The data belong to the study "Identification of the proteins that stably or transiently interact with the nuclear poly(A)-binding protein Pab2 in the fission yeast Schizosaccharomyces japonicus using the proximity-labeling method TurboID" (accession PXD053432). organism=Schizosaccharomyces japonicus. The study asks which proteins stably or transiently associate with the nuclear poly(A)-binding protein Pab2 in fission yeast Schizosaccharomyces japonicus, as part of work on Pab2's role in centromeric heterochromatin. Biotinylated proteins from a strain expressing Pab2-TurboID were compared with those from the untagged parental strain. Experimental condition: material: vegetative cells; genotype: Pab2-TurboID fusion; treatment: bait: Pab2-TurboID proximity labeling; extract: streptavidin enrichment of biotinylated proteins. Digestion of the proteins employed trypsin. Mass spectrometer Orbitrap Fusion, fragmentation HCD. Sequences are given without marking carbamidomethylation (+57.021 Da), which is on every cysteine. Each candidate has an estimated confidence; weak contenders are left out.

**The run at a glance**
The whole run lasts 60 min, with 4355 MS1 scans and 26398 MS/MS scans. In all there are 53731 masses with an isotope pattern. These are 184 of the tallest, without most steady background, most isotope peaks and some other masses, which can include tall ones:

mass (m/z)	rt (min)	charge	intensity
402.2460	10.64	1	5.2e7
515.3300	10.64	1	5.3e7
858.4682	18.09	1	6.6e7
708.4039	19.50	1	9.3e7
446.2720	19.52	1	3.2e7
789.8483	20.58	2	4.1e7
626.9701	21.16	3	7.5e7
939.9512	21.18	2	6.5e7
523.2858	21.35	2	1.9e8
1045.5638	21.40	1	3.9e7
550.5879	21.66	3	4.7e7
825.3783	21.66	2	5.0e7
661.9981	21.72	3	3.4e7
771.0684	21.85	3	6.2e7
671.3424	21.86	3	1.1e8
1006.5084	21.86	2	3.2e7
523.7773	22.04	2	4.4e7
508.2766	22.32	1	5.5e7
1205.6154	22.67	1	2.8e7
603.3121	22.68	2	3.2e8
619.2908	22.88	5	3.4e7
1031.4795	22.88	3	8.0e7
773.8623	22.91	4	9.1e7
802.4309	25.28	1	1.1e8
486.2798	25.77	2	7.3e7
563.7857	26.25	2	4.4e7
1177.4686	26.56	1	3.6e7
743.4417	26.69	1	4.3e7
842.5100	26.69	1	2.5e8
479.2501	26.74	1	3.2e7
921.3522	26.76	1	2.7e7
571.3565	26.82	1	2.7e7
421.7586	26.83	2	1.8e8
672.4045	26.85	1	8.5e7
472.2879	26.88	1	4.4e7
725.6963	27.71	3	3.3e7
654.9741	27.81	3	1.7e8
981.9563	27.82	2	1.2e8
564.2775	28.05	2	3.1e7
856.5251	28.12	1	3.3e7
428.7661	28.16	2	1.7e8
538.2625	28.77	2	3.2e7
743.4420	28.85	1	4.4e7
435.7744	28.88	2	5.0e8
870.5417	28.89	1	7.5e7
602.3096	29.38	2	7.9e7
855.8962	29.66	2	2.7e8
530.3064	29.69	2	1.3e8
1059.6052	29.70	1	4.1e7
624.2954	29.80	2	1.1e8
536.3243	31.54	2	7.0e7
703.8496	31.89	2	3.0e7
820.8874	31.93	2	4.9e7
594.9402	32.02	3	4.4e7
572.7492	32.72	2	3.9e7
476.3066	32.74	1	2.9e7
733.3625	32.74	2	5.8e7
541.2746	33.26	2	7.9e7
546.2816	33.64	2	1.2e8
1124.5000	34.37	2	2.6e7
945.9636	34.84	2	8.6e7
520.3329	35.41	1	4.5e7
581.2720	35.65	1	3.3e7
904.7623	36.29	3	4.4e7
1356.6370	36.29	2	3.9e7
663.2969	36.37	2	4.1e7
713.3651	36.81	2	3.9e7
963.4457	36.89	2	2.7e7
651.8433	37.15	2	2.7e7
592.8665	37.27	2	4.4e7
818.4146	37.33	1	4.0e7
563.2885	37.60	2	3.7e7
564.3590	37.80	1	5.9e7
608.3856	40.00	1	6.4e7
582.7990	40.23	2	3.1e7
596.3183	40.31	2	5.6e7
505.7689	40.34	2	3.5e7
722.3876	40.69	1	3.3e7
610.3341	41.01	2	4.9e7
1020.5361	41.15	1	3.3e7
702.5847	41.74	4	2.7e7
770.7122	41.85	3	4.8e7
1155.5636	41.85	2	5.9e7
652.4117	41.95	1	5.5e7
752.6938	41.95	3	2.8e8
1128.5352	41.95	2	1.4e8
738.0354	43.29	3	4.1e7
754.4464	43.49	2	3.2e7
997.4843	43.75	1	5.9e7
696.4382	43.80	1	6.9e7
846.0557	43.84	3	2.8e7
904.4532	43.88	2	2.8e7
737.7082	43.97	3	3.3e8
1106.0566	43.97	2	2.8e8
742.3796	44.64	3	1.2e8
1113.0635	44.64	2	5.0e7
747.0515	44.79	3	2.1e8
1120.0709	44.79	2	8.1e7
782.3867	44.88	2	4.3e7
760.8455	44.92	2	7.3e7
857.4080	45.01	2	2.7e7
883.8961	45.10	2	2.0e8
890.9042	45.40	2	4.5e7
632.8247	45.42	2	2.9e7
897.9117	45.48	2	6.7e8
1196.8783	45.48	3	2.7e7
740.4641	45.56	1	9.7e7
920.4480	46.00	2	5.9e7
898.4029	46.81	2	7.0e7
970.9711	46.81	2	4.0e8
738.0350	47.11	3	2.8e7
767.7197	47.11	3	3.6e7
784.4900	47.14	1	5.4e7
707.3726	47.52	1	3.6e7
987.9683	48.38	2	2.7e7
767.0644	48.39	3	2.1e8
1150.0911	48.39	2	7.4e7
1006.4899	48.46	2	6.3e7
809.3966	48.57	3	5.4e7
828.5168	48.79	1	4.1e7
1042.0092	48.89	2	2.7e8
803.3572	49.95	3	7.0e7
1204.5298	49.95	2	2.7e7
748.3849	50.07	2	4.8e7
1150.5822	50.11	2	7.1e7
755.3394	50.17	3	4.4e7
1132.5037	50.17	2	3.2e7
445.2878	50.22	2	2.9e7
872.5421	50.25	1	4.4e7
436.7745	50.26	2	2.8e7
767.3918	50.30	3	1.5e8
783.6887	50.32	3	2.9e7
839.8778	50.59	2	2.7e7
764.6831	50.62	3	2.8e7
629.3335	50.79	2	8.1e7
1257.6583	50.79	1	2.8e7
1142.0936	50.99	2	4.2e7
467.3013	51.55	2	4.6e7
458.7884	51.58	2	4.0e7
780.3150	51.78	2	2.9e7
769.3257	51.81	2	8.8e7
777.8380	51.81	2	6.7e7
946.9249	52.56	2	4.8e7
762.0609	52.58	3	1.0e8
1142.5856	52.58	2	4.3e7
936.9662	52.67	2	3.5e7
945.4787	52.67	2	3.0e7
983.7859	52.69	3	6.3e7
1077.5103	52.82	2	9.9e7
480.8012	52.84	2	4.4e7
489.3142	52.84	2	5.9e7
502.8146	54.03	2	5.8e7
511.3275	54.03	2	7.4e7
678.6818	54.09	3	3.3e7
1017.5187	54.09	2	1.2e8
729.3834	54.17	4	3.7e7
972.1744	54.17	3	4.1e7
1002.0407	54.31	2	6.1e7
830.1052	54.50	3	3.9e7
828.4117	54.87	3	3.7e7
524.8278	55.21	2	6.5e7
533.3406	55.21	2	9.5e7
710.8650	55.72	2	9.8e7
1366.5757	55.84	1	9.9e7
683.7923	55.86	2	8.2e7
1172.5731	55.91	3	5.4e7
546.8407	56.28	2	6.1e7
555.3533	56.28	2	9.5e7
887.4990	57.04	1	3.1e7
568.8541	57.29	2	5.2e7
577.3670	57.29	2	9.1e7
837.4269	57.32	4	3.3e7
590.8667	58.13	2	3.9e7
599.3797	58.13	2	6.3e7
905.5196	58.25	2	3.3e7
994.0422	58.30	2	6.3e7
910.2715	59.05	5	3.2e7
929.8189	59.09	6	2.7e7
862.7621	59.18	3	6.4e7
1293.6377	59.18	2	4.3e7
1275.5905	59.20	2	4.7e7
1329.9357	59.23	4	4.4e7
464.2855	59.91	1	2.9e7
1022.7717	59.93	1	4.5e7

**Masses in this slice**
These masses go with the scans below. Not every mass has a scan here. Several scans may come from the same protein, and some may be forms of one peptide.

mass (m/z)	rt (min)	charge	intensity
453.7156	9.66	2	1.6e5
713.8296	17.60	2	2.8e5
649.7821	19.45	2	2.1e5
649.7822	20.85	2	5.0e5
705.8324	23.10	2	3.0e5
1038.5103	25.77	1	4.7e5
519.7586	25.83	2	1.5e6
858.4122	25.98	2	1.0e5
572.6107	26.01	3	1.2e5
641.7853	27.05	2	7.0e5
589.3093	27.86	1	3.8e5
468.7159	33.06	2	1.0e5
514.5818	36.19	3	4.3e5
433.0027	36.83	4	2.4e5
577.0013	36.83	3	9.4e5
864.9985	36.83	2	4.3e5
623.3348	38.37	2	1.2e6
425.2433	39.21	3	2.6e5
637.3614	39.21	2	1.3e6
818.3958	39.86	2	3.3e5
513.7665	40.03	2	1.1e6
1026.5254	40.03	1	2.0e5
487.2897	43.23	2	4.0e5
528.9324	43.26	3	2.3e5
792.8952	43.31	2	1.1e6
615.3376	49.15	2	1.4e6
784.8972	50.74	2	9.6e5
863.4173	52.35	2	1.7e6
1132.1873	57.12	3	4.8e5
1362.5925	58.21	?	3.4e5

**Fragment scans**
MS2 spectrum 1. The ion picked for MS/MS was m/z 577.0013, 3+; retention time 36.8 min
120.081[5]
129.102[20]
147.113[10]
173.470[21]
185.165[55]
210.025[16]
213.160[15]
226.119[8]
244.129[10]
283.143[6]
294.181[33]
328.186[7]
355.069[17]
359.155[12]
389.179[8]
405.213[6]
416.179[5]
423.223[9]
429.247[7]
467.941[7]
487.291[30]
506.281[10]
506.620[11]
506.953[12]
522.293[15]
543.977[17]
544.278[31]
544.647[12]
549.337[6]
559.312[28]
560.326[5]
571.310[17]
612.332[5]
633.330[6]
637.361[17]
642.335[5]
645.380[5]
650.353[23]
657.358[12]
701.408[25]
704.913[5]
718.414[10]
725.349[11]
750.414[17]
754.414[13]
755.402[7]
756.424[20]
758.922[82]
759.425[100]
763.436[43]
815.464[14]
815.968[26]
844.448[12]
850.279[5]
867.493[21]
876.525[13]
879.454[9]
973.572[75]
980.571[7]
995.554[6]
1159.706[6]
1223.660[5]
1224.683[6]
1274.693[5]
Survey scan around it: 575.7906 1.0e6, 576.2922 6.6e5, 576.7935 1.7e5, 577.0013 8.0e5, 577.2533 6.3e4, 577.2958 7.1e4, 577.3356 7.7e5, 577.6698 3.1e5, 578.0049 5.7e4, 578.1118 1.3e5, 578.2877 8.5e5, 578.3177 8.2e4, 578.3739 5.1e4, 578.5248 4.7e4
Marked peaks:
147.11,y1
294.18,y2
423.22,y3
522.29,y4
650.35,y5
763.44,y6
876.53,y7
973.57,y8
487.29,y8++
637.36,y11++
701.41,y12++
467.94,y12+++
758.92,y13++
506.28,y13+++
815.46,y14++
543.98,y14+++
213.16,b2
328.19,b3
571.31,b5
756.42,b7
718.41,b13++
129.10,y1-H2O
405.21,y3-H2O
633.33,y5-NH3
750.41,y13-NH3++
645.38,b12-NH3++
185.17,a2
244.13,int DK
359.16,int DKD
416.18,int DKDG
429.25,int KDGK
120.08,imm F
506.62,y13+++ 13C
506.95,y13+++ 13C2
759.43,y13++ 13C
815.97,y14++ 13C
Candidate: VIDKDGKPLLQVEFK, probability 99%
From: Heat shock protein S (SJAG_01186, B6JZZ7)

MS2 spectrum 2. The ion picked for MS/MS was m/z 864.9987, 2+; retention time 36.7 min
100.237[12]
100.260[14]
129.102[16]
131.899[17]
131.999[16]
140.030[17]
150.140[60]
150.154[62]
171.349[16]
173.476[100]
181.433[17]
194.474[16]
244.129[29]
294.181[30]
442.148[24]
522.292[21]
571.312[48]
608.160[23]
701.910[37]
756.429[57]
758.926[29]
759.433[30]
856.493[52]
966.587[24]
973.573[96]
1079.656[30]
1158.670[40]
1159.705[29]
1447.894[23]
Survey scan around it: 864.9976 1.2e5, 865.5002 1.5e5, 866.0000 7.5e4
Same neutral mass as scan 1, in a different charge state and at about the same time. The peaks in common include scan 1's b5, b7, y2, y4, y8 and y13++.
Marked peaks:
294.18,y2
522.29,y4
973.57,y8
758.93,y13++
571.31,b5
756.43,b7
1079.66,b10
129.10,y1-H2O
856.49,prec-NH3++
244.13,int DK
759.43,y13++ 13C
Candidate: VIDKDGKPLLQVEFK, probability 90%
From: Heat shock protein S (SJAG_01186, B6JZZ7)

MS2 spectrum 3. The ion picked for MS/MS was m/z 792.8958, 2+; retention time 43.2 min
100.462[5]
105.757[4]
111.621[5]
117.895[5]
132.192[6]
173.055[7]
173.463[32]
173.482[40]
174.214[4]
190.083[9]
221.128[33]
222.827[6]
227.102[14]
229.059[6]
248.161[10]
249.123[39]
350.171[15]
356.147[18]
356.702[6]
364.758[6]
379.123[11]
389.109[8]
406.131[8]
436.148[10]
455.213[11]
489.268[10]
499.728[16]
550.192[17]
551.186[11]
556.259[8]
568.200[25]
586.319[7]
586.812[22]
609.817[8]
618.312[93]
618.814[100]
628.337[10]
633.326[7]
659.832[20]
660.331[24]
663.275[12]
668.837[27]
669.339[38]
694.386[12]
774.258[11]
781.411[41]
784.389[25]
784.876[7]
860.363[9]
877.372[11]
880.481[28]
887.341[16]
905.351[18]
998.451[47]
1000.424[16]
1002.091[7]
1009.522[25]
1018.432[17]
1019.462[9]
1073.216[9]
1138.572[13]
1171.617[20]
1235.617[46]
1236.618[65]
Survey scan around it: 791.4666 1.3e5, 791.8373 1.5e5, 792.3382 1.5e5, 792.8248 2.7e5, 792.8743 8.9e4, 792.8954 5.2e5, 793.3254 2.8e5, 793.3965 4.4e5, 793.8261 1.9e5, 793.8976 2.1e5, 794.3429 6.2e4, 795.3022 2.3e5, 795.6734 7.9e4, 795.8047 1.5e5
Marked peaks:
248.16,y2
694.39,y6
781.41,y7
880.48,y8
1009.52,y9
1138.57,y10
1235.62,y11
618.31,y11++
668.84,y12++
249.12,b2
350.17,b3
1171.62,y11-CH4SO
659.83,y12-H2O++
221.13,a2
784.39,prec-NH3++
356.15,int PEE
455.21,int PEEV
618.81,y11++ 13C
660.33,y12-H2O++ 13C
669.34,y12++ 13C
1236.62,y11 13C
Candidate: TFTPEEVSSM(+15.99)VLTK, probability 99%
From: Heat shock protein S (SJAG_01186, B6JZZ7)

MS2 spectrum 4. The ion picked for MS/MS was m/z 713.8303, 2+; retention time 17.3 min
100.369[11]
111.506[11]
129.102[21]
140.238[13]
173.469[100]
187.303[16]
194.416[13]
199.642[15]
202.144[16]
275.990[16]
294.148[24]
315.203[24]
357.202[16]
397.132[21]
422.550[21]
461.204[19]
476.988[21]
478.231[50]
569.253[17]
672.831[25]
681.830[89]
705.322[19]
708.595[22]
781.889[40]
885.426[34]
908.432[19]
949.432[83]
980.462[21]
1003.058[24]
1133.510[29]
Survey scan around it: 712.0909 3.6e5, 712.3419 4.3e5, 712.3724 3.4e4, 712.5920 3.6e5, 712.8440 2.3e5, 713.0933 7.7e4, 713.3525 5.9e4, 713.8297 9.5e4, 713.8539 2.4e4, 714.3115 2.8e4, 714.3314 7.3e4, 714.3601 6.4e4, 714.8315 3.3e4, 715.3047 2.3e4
Marked peaks:
294.15,y2
949.43,y8
478.23,b4
1133.51,b10
129.10,y1-H2O
885.43,y8-CH4SO
461.20,b4-NH3
681.83,prec-CH4SO++
705.32,prec-NH3++
Candidate: KFSDPEVQSDM(+15.99)K, probability 60%
From: Heat shock protein S (SJAG_01186, B6JZZ7), if the peptide is right

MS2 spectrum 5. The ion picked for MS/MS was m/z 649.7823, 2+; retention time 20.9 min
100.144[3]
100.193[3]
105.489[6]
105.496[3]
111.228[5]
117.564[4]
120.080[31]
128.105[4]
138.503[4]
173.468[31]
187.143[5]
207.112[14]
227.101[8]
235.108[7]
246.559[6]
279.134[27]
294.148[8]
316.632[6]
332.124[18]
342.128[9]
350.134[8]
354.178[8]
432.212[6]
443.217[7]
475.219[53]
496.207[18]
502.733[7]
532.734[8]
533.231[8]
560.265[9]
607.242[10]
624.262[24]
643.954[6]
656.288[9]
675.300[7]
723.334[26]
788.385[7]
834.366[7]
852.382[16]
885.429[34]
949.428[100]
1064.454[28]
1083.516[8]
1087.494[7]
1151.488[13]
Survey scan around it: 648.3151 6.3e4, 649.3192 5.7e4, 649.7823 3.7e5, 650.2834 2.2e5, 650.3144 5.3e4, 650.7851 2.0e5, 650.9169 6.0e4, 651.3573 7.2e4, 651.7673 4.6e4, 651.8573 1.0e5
Marked peaks:
294.15,y2
496.21,y4
624.26,y5
723.33,y6
852.38,y7
949.43,y8
475.22,y8++
1064.45,y9
532.73,y9++
1151.49,y10
235.11,b2
350.13,b3
675.30,b6
432.21,y4-CH4SO
560.27,y5-CH4SO
607.24,y5-NH3
834.37,y7-H2O
885.43,y8-CH4SO
443.22,y8-CH4SO++
1087.49,y10-CH4SO
332.12,b3-H2O
207.11,a2
227.10,int PE
342.13,int DPE
656.29,int PEVQSD
120.08,imm F
533.23,y9++ 13C
Candidate: FSDPEVQSDM(+15.99)K, probability 99%
From: Heat shock protein S (SJAG_01186, B6JZZ7)

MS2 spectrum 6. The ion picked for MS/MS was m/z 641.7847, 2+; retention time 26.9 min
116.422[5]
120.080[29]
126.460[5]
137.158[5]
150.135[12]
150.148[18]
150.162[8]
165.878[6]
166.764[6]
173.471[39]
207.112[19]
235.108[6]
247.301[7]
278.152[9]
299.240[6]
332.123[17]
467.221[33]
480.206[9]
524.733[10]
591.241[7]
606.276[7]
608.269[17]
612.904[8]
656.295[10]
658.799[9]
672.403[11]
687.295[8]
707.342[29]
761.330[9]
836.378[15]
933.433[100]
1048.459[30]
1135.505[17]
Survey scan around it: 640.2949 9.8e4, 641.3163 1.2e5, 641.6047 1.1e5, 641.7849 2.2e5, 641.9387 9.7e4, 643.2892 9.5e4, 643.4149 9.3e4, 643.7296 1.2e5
Compared with scan 5, this peptide measures about 16.00 Da lighter. Shared peaks include scan 5's b2. Shifted by that mass: that scan's y2 to 278.15, y4 to 480.21, y5 to 608.27, y6 to 707.34, y7 to 836.38.
Marked peaks:
278.15,y2
480.21,y4
608.27,y5
707.34,y6
836.38,y7
933.43,y8
467.22,y8++
1048.46,y9
524.73,y9++
1135.51,y10
235.11,b2
591.24,y5-NH3
332.12,b3-H2O
207.11,a2
120.08,imm F
Candidate: FSDPEVQSDMK, probability 99%
From: Heat shock protein S (SJAG_01186, B6JZZ7)

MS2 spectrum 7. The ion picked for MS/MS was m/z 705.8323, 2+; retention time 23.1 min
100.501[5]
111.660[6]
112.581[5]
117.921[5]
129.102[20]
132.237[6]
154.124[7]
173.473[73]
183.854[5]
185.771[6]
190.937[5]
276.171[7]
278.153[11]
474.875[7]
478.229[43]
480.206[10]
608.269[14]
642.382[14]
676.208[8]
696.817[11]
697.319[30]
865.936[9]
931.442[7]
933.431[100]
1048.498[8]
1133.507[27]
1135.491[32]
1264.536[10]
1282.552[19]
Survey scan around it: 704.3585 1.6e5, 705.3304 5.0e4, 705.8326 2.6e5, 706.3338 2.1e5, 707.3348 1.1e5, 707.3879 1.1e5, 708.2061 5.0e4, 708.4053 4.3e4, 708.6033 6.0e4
Compared with scan 6, the neutral mass is about 128.10 Da heavier. The peaks in common include scan 6's y2, y4, y5, y8 and y10.
Marked peaks:
278.15,y2
480.21,y4
608.27,y5
933.43,y8
1135.49,y10
1282.55,y11
276.17,b2
478.23,b4
931.44,b8
1133.51,b10
1264.54,b11
129.10,y1-H2O
696.82,prec-H2O++
697.32,prec-NH3++
Candidate: KFSDPEVQSDMK, probability 99%
From: Heat shock protein S (SJAG_01186, B6JZZ7)

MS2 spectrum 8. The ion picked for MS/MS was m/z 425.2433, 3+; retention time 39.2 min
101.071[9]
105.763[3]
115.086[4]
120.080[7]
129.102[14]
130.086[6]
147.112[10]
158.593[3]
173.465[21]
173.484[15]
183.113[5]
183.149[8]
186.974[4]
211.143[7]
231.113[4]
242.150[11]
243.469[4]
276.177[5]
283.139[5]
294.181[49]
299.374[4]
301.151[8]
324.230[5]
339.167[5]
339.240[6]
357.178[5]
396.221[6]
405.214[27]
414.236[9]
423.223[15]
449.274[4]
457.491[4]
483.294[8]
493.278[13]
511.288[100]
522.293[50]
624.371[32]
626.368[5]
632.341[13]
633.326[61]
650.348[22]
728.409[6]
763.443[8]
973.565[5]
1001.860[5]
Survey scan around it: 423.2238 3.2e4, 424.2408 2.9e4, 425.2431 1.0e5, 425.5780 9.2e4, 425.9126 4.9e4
Compared with scan 1, the neutral mass is about 455.27 Da lighter. Shared peaks include that scan's y1, y2, y3, y4, y5, y6 and y8. Moved by the same mass: that scan's b7 to 301.15 (b3 here).
Marked peaks:
147.11,y1
294.18,y2
423.22,y3
522.29,y4
650.35,y5
763.44,y6
973.57,y8
301.15,b3
511.29,b5
624.37,b6
129.10,y1-H2O
130.09,y1-NH3
405.21,y3-H2O
632.34,y5-H2O
633.33,y5-NH3
283.14,b3-H2O
493.28,b5-H2O
483.29,a5
183.15,int PL-CO
211.14,int PL
242.15,int LQ
324.23,int PLL
339.17,int QVE-H2O
339.24,int KPL
357.18,int QVE
101.07,imm Q
120.08,imm F
Candidate: DGKPLLQVEFK, probability 99%
From: Heat shock protein S (SJAG_01186, B6JZZ7)

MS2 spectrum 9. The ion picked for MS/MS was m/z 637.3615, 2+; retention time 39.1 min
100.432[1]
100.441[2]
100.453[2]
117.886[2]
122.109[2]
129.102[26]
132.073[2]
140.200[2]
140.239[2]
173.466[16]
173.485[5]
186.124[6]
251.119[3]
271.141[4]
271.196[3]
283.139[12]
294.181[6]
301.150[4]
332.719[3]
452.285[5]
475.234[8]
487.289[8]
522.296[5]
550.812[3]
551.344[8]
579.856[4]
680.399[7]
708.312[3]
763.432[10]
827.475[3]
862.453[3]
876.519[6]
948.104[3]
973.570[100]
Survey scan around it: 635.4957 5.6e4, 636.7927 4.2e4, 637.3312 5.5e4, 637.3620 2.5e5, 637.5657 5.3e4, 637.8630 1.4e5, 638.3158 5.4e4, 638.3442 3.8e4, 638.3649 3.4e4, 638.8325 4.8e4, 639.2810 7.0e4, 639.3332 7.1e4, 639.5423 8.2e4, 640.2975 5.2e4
The same neutral mass as scan 8, at another charge and at about the same time. The peaks in common include scan 8's b3, y2, y4, y6 and y8.
Marked peaks:
294.18,y2
522.30,y4
763.43,y6
876.52,y7
973.57,y8
487.29,y8++
551.34,y9++
579.86,y10++
301.15,b3
129.10,y1-H2O
283.14,b3-H2O
186.12,int GK
452.29,int PLLQ
680.40,int PLLQVE
Candidate: DGKPLLQVEFK, probability 99%
From: Heat shock protein S (SJAG_01186, B6JZZ7)

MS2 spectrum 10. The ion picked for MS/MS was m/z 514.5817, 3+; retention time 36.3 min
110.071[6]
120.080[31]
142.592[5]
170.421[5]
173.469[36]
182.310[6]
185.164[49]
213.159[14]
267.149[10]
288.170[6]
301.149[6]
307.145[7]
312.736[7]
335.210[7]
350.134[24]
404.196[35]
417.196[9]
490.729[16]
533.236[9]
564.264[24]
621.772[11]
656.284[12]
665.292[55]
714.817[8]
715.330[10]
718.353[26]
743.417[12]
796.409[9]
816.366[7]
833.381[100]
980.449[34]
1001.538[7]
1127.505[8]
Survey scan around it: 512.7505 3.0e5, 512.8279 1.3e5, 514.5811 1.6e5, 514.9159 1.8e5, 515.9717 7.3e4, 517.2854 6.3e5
Marked peaks:
307.15,y2
404.20,y3
533.24,y4
718.35,y6
833.38,y7
417.20,y7++
980.45,y8
490.73,y8++
1127.51,y9
564.26,y9++
621.77,y10++
665.29,y11++
714.82,y12++
213.16,b2
816.37,y7-NH3
656.28,y11-H2O++
185.16,a2
301.15,int N(+0.98)GK
350.13,int SDF
120.08,imm F
Candidate: LVSDFFN(+0.98)GKEPCK, probability 99%
From: Heat shock protein S (SJAG_01186, B6JZZ7)

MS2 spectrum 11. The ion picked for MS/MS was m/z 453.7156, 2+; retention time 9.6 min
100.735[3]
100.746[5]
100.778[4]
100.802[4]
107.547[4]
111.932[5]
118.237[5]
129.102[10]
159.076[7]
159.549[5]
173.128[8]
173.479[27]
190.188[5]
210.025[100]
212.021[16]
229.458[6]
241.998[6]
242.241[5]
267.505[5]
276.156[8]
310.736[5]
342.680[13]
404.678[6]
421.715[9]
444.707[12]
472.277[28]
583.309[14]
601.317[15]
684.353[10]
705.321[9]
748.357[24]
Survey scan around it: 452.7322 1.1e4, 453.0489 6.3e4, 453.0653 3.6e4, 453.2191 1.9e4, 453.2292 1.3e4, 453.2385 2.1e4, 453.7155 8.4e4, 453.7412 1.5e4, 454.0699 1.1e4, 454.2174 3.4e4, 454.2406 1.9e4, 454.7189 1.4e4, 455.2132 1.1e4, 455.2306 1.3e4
Marked peaks:
276.16,y2
472.28,y4
601.32,y5
748.36,y6
159.08,b2
129.10,y1-H2O
583.31,y5-H2O
684.35,y6-CH4SO
421.72,prec-CH4SO++
444.71,prec-H2O++
Candidate: GTM(+15.99)EPVEK, probability 99%
From: Heat shock protein S (SJAG_01186, B6JZZ7)

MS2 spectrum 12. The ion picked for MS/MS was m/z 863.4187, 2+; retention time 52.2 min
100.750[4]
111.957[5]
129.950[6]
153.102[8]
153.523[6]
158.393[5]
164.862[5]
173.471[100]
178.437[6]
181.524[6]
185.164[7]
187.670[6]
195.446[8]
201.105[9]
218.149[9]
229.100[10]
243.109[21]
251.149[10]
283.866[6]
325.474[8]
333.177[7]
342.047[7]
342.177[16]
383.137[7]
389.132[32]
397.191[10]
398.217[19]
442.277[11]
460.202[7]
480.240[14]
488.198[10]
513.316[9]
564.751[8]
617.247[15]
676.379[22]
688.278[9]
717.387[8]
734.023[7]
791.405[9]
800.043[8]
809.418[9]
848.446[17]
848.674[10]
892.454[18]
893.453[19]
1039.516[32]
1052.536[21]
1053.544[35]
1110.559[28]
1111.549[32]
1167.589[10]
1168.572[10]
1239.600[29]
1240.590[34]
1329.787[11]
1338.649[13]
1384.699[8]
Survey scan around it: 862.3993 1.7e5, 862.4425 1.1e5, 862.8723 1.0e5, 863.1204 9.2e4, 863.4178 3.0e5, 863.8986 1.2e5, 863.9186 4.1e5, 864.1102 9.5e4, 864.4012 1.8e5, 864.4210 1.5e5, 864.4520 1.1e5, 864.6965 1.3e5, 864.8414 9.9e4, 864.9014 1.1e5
Marked peaks:
218.15,y2
333.18,y3
480.24,y4
1052.54,y9
243.11,b2
342.18,b3
Candidate: NQVAM(+15.99)NPFNTIFDAK, probability 90%
From: Heat shock protein S (SJAG_01186, B6JZZ7)

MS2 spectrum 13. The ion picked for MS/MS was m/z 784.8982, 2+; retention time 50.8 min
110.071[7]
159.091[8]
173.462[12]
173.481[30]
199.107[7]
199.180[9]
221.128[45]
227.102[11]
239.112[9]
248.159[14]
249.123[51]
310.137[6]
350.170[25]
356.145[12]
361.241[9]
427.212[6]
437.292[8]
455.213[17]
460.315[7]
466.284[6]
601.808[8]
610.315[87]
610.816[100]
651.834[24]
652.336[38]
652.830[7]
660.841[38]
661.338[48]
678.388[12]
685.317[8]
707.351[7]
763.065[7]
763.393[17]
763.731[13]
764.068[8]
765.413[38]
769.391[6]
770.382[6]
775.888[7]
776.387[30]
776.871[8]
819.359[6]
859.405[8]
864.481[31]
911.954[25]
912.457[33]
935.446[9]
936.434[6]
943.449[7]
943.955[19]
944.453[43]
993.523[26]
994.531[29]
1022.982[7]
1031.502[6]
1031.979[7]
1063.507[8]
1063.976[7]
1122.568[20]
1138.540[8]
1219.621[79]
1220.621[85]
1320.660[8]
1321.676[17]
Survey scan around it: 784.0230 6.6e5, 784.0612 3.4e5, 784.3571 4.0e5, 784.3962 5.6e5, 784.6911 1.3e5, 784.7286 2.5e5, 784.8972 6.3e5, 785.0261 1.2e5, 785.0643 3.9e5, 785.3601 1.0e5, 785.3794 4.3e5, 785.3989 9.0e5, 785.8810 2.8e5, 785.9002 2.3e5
Against scan 3, this peptide measures about 16.00 Da lighter. Shared peaks include that scan's b2, b3 and y2. Moved by the same mass: scan 3's y6 to 678.39, y7 to 765.41, y8 to 864.48, y9 to 993.52, y10 to 1122.57.
Marked peaks:
248.16,y2
361.24,y3
460.32,y4
678.39,y6
765.41,y7
864.48,y8
993.52,y9
1122.57,y10
1219.62,y11
610.32,y11++
1320.66,y12
660.84,y12++
249.12,b2
350.17,b3
601.81,y11-NH3++
651.83,y12-H2O++
221.13,a2
775.89,prec-H2O++
776.39,prec-NH3++
199.11,int TP
227.10,int PE
356.15,int PEE
455.21,int PEEV
610.82,y11++ 13C
652.34,y12-H2O++ 13C
661.34,y12++ 13C
994.53,y9 13C
1220.62,y11 13C
Candidate: TFTPEEVSSMVLTK, probability 99%
From: Heat shock protein S (SJAG_01186, B6JZZ7)

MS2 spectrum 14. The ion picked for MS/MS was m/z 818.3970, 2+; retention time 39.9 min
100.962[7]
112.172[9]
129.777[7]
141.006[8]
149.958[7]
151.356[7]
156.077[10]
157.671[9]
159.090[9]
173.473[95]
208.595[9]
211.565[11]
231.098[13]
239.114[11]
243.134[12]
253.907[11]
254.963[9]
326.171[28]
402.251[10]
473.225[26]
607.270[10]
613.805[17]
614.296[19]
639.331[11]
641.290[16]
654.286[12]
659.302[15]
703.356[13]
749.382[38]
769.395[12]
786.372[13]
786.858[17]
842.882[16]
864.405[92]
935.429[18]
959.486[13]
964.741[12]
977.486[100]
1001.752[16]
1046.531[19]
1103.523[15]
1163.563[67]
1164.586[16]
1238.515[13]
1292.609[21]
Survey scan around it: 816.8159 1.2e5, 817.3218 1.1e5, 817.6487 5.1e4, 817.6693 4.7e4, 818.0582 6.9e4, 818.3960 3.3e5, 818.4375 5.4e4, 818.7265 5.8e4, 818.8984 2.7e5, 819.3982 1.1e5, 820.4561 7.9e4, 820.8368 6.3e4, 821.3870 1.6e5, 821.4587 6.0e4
Marked peaks:
749.38,y7
864.41,y8
977.49,y9
1163.56,y10
1292.61,y11
703.36,y12++
231.10,b2
473.23,b4
659.30,b5
959.49,y9-H2O
326.17,b3-H2O
641.29,b5-H2O
243.13,int IE
159.09,imm W
Candidate: ETIEWLDSNQTATK, probability 90%
From: a variant or close relative of Heat shock protein S (SJAG_01186, B6JZZ7)

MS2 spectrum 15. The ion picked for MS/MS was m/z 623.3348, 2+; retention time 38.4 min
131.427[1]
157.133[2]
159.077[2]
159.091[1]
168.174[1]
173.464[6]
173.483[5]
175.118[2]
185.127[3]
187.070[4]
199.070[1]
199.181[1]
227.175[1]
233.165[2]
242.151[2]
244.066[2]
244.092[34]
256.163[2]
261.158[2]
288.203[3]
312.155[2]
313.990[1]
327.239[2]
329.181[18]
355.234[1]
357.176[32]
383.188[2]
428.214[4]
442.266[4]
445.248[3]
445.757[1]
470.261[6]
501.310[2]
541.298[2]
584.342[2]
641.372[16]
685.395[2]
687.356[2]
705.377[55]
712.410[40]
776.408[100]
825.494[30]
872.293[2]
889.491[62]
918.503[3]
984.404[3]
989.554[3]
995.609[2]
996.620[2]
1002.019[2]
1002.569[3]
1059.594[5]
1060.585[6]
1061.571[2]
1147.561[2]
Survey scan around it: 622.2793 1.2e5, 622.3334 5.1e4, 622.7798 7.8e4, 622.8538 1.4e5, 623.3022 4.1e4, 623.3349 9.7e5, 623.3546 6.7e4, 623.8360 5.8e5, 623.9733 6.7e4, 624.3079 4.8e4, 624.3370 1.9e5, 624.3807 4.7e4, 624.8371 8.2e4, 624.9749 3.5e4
Marked peaks:
175.12,y1
288.20,y2
501.31,y4
705.38,y6
776.41,y7
889.49,y8
445.25,y8++
1002.57,y9
1059.59,y10
187.07,b2
244.09,b3
357.18,b4
470.26,b5
541.30,b6
641.37,y6-CH4SO
712.41,y7-CH4SO
825.49,y8-CH4SO
159.08,a2
329.18,a4
442.27,a5
157.13,int IA-CO
185.13,int IA
199.18,int LI-CO
227.18,int LI
242.15,int AGL
355.23,int AGLI
Candidate: DAGLIAGM(+15.99)NVLR, probability 99%
From: Heat shock protein S (SJAG_01186, B6JZZ7)

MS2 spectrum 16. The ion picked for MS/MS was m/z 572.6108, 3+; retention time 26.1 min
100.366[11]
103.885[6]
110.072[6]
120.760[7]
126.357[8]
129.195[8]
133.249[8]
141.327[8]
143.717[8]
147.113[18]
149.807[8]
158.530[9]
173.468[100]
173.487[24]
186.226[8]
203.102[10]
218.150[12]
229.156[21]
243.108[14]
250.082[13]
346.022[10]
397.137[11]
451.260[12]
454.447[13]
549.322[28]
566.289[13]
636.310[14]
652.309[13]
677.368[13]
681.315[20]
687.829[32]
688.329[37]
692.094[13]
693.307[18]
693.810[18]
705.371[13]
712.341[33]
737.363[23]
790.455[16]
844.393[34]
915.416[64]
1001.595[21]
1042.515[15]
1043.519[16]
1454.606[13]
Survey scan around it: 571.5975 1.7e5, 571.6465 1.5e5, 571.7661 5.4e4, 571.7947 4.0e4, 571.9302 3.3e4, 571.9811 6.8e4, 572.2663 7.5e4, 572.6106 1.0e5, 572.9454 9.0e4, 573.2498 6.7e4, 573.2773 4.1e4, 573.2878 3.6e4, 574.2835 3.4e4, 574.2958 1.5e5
Marked peaks:
147.11,y1
218.15,y2
652.31,y11++
687.83,y12++
737.36,y13++
243.11,b2
110.07,imm H
688.33,y12++ 13C
Candidate: NQVAM(+15.99)NPHNTIFDAK, probability 90%
From: a variant or close relative of Heat shock protein S (SJAG_01186, B6JZZ7)

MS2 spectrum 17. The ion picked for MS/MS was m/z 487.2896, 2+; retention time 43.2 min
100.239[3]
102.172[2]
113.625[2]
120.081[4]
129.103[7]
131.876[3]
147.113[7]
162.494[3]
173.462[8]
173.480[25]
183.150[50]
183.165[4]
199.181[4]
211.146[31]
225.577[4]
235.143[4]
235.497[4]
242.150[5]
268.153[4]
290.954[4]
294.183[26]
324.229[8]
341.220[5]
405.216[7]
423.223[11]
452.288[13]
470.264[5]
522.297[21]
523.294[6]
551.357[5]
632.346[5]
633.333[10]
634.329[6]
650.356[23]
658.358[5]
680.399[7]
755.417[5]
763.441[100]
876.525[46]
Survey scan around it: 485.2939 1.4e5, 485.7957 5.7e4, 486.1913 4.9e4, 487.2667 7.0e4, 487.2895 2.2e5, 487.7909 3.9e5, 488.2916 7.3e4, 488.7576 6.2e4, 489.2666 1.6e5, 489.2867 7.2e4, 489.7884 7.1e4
Compared with scan 8, this peptide measures about 300.14 Da lighter. Shared peaks include that scan's y1, y2, y3, y4, y5 and y6. Shifted by that mass: that scan's b5 to 211.15 (b2 here), b6 to 324.23 (b3 here).
Marked peaks:
147.11,y1
294.18,y2
423.22,y3
522.30,y4
650.36,y5
763.44,y6
876.53,y7
211.15,b2
324.23,b3
452.29,b4
551.36,b5
680.40,b6
129.10,y1-H2O
405.22,y3-H2O
632.35,y5-H2O
633.33,y5-NH3
183.15,a2
242.15,int LQ
341.22,int LQV
470.26,int LQVE
120.08,imm F
Candidate: PLLQVEFK, probability 99%
From: Heat shock protein S (SJAG_01186, B6JZZ7)

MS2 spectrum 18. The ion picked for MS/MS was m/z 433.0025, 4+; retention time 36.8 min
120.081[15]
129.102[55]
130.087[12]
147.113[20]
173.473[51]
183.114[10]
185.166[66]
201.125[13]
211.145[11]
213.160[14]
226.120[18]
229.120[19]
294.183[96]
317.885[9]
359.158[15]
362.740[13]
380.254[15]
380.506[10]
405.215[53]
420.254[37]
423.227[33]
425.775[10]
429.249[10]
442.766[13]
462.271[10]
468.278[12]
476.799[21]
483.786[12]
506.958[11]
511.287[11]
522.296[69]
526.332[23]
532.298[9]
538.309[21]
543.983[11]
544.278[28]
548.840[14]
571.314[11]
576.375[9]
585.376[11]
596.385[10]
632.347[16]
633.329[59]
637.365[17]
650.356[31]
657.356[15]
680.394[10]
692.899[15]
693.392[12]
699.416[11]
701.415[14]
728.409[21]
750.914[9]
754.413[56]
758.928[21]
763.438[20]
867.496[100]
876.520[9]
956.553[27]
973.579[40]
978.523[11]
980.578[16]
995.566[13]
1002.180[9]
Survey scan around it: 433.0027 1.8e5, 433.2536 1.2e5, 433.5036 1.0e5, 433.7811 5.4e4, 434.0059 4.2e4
Same neutral mass as scan 1, at another charge and at about the same time. The peaks in common include that scan's y5, y6, y7, y8, y11++, y12++, y13++ and y14+++.
Marked peaks:
147.11,y1
294.18,y2
423.23,y3
522.30,y4
650.36,y5
763.44,y6
876.52,y7
973.58,y8
637.37,y11++
701.42,y12++
758.93,y13++
543.98,y14+++
213.16,b2
571.31,b5
483.79,b9++
129.10,y1-H2O
130.09,y1-NH3
405.22,y3-H2O
632.35,y5-H2O
633.33,y5-NH3
956.55,y8-NH3
692.90,y12-NH3++
185.17,a2
201.13,int ID-CO
211.15,int PL
229.12,int ID
359.16,int DKD
429.25,int KDGK
120.08,imm F
Candidate: VIDKDGKPLLQVEFK, probability 99%
From: Heat shock protein S (SJAG_01186, B6JZZ7)

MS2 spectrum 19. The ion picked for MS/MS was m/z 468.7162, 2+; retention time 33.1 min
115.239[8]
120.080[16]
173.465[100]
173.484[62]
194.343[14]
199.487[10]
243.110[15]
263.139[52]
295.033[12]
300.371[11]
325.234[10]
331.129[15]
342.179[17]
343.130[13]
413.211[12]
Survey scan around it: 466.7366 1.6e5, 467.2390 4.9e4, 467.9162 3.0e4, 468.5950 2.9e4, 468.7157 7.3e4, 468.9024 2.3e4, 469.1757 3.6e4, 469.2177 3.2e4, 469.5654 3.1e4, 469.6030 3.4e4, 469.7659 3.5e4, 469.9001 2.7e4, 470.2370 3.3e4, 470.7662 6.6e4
Compared with scan 12, this peptide measures about 789.40 Da lighter. Recurring here: scan 12's b2 and b3. Shifted by that mass: scan 12's y9 to 263.14 (y2 here).
Marked peaks:
263.14,y2
243.11,b2
342.18,b3
413.21,b4
120.08,imm F
Candidate: NQVAM(+15.99)NPF, probability 99%
From: Heat shock protein S (SJAG_01186, B6JZZ7)

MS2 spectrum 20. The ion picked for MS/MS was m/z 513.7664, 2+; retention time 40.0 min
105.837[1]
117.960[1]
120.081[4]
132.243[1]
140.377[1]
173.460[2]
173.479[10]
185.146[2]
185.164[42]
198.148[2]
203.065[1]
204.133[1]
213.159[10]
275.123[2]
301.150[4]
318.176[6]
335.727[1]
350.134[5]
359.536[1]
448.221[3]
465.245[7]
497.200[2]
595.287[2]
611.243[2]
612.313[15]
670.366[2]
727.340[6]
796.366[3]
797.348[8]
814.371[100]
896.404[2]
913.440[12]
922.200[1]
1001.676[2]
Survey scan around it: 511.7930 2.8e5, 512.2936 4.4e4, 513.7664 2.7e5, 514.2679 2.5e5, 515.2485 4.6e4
Compared with scan 10, this peptide measures about 515.21 Da lighter. The peaks in common include scan 10's b2. Moved by the same mass: scan 10's y7 to 318.18 (y3 here), y8 to 465.25 (y4 here), y9 to 612.31 (y5 here).
Marked peaks:
204.13,y2
318.18,y3
465.25,y4
612.31,y5
727.34,y6
814.37,y7
913.44,y8
213.16,b2
301.15,y3-NH3
448.22,y4-NH3
595.29,y5-NH3
796.37,y7-H2O
797.35,y7-NH3
185.16,a2
203.07,int SD
350.13,int SDF
497.20,int SDFF
120.08,imm F
Candidate: LVSDFFNGK, probability 99%
From: Heat shock protein S (SJAG_01186, B6JZZ7)

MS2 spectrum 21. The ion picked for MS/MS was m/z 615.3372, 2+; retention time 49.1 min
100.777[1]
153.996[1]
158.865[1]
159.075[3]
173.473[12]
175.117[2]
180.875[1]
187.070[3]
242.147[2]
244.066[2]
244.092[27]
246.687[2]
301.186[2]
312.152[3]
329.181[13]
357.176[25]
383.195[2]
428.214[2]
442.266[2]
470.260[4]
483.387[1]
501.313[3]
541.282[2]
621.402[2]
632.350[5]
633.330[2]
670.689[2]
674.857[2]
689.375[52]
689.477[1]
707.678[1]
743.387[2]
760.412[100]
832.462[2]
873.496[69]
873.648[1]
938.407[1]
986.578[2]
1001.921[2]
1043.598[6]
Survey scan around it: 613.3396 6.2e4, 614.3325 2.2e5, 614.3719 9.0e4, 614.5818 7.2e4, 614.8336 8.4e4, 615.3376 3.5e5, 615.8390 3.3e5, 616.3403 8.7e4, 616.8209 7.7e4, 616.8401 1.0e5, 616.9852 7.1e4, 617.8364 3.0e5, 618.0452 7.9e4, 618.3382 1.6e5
Relative to scan 15, the neutral mass is about 16.00 Da lighter. Recurring here: that scan's b2, b3, b4, b5, y1 and y4. Moved by the same mass: that scan's y6 to 689.38, y7 to 760.41, y8 to 873.50, y9 to 986.58, y10 to 1043.60.
Marked peaks:
175.12,y1
501.31,y4
632.35,y5
689.38,y6
760.41,y7
873.50,y8
986.58,y9
1043.60,y10
187.07,b2
244.09,b3
357.18,b4
470.26,b5
743.39,y7-NH3
159.08,a2
329.18,a4
442.27,a5
242.15,int AGL
Candidate: DAGLIAGMNVLR, probability 99%
From: Heat shock protein S (SJAG_01186, B6JZZ7)

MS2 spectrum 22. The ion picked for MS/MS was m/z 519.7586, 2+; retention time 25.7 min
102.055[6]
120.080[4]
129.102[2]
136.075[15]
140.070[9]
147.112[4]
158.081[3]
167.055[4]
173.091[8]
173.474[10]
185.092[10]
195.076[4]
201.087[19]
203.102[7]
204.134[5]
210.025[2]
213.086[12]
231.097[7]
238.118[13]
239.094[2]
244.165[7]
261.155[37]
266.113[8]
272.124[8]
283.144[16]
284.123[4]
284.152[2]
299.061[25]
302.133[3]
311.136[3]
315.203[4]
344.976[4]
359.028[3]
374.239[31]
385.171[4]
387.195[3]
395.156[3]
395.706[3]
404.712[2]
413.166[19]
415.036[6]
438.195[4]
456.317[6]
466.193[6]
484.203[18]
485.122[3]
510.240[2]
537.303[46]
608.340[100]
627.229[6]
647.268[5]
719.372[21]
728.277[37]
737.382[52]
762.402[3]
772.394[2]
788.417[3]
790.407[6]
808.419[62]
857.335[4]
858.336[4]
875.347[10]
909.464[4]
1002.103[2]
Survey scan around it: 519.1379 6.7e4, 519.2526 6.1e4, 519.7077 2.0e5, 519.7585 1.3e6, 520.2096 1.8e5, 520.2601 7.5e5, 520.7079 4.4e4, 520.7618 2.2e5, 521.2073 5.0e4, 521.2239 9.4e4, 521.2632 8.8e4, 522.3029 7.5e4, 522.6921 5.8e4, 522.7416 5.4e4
Marked peaks:
147.11,y1
204.13,y2
261.16,y3
374.24,y4
537.30,y5
608.34,y6
737.38,y7
808.42,y8
404.71,y8++
909.46,y9
231.10,b2
302.13,b3
129.10,y1-H2O
719.37,y7-H2O
790.41,y8-H2O
395.71,y8-H2O++
213.09,b2-H2O
284.12,b3-H2O
413.17,b4-H2O
484.20,b5-H2O
647.27,b6-H2O
102.06,a1
203.10,a2
173.09,int TA
201.09,int AE
272.12,int AEA
136.08,imm Y
Candidate: ETAEAYLGGK, probability 99%
From: Heat shock protein S (SJAG_01186, B6JZZ7)

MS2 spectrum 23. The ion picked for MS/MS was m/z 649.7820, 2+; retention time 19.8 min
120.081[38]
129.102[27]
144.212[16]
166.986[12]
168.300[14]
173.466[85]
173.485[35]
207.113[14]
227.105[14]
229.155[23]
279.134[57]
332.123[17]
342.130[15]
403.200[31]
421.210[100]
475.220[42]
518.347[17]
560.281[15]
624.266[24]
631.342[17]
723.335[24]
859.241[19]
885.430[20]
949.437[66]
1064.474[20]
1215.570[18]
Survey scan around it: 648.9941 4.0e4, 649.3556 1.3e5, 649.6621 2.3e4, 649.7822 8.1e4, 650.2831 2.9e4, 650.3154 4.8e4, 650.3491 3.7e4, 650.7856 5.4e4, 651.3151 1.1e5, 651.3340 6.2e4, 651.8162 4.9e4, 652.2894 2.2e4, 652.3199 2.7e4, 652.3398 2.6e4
Same precursor as scan 5. The peaks in common include that scan's y5, y6, y8 and y8++.
Marked peaks:
624.27,y5
723.34,y6
949.44,y8
475.22,y8++
129.10,y1-H2O
885.43,y8-CH4SO
332.12,b3-H2O
207.11,a2
342.13,int DPE
120.08,imm F
Candidate: FSDPEVQSDM(+15.99)K, probability 90%
From: Heat shock protein S (SJAG_01186, B6JZZ7)

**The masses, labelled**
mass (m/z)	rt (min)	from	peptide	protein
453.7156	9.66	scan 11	GTM(+15.99)EPVEK	Heat shock protein S (B6JZZ7)
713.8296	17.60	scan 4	KFSDPEVQSDM(+15.99)K (uncertain)	Heat shock protein S (B6JZZ7), if the peptide is right
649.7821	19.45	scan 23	FSDPEVQSDM(+15.99)K	Heat shock protein S (B6JZZ7)
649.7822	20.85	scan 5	FSDPEVQSDM(+15.99)K	Heat shock protein S (B6JZZ7)
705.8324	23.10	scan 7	KFSDPEVQSDMK	Heat shock protein S (B6JZZ7)
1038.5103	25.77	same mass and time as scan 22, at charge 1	ETAEAYLGGK	Heat shock protein S (B6JZZ7)
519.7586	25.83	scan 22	ETAEAYLGGK	Heat shock protein S (B6JZZ7)
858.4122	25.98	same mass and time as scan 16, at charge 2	NQVAM(+15.99)NPHNTIFDAK	a variant or close relative of Heat shock protein S (B6JZZ7)
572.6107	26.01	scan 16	NQVAM(+15.99)NPHNTIFDAK	a variant or close relative of Heat shock protein S (B6JZZ7)
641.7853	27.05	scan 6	FSDPEVQSDMK	Heat shock protein S (B6JZZ7)
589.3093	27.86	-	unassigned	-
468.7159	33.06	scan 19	NQVAM(+15.99)NPF	Heat shock protein S (B6JZZ7)
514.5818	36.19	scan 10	LVSDFFN(+0.98)GKEPCK	Heat shock protein S (B6JZZ7)
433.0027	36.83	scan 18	VIDKDGKPLLQVEFK	Heat shock protein S (B6JZZ7)
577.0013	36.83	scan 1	VIDKDGKPLLQVEFK	Heat shock protein S (B6JZZ7)
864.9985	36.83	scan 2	VIDKDGKPLLQVEFK	Heat shock protein S (B6JZZ7)
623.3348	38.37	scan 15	DAGLIAGM(+15.99)NVLR	Heat shock protein S (B6JZZ7)
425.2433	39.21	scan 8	DGKPLLQVEFK	Heat shock protein S (B6JZZ7)
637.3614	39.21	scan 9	DGKPLLQVEFK	Heat shock protein S (B6JZZ7)
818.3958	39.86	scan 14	ETIEWLDSNQTATK	a variant or close relative of Heat shock protein S (B6JZZ7)
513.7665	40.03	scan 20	LVSDFFNGK	Heat shock protein S (B6JZZ7)
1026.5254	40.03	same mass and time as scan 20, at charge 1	LVSDFFNGK	Heat shock protein S (B6JZZ7)
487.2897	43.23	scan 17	PLLQVEFK	Heat shock protein S (B6JZZ7)
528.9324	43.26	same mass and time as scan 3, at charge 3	TFTPEEVSSM(+15.99)VLTK	Heat shock protein S (B6JZZ7)
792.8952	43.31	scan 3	TFTPEEVSSM(+15.99)VLTK	Heat shock protein S (B6JZZ7)
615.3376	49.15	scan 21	DAGLIAGMNVLR	Heat shock protein S (B6JZZ7)
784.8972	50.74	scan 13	TFTPEEVSSMVLTK	Heat shock protein S (B6JZZ7)
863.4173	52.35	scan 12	NQVAM(+15.99)NPFNTIFDAK	Heat shock protein S (B6JZZ7)
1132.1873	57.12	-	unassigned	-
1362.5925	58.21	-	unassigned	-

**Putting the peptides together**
- Scans 1, 2, 3, 5, 6, 7, 8, 9, 10, 11, 12, 13, 14, 15, 16, 17, 18, 19, 20, 21, 22 and 23: 15 peptides of Heat shock protein S (SJAG_01186, B6JZZ7) or of its close relatives. Scan 4 may belong here too.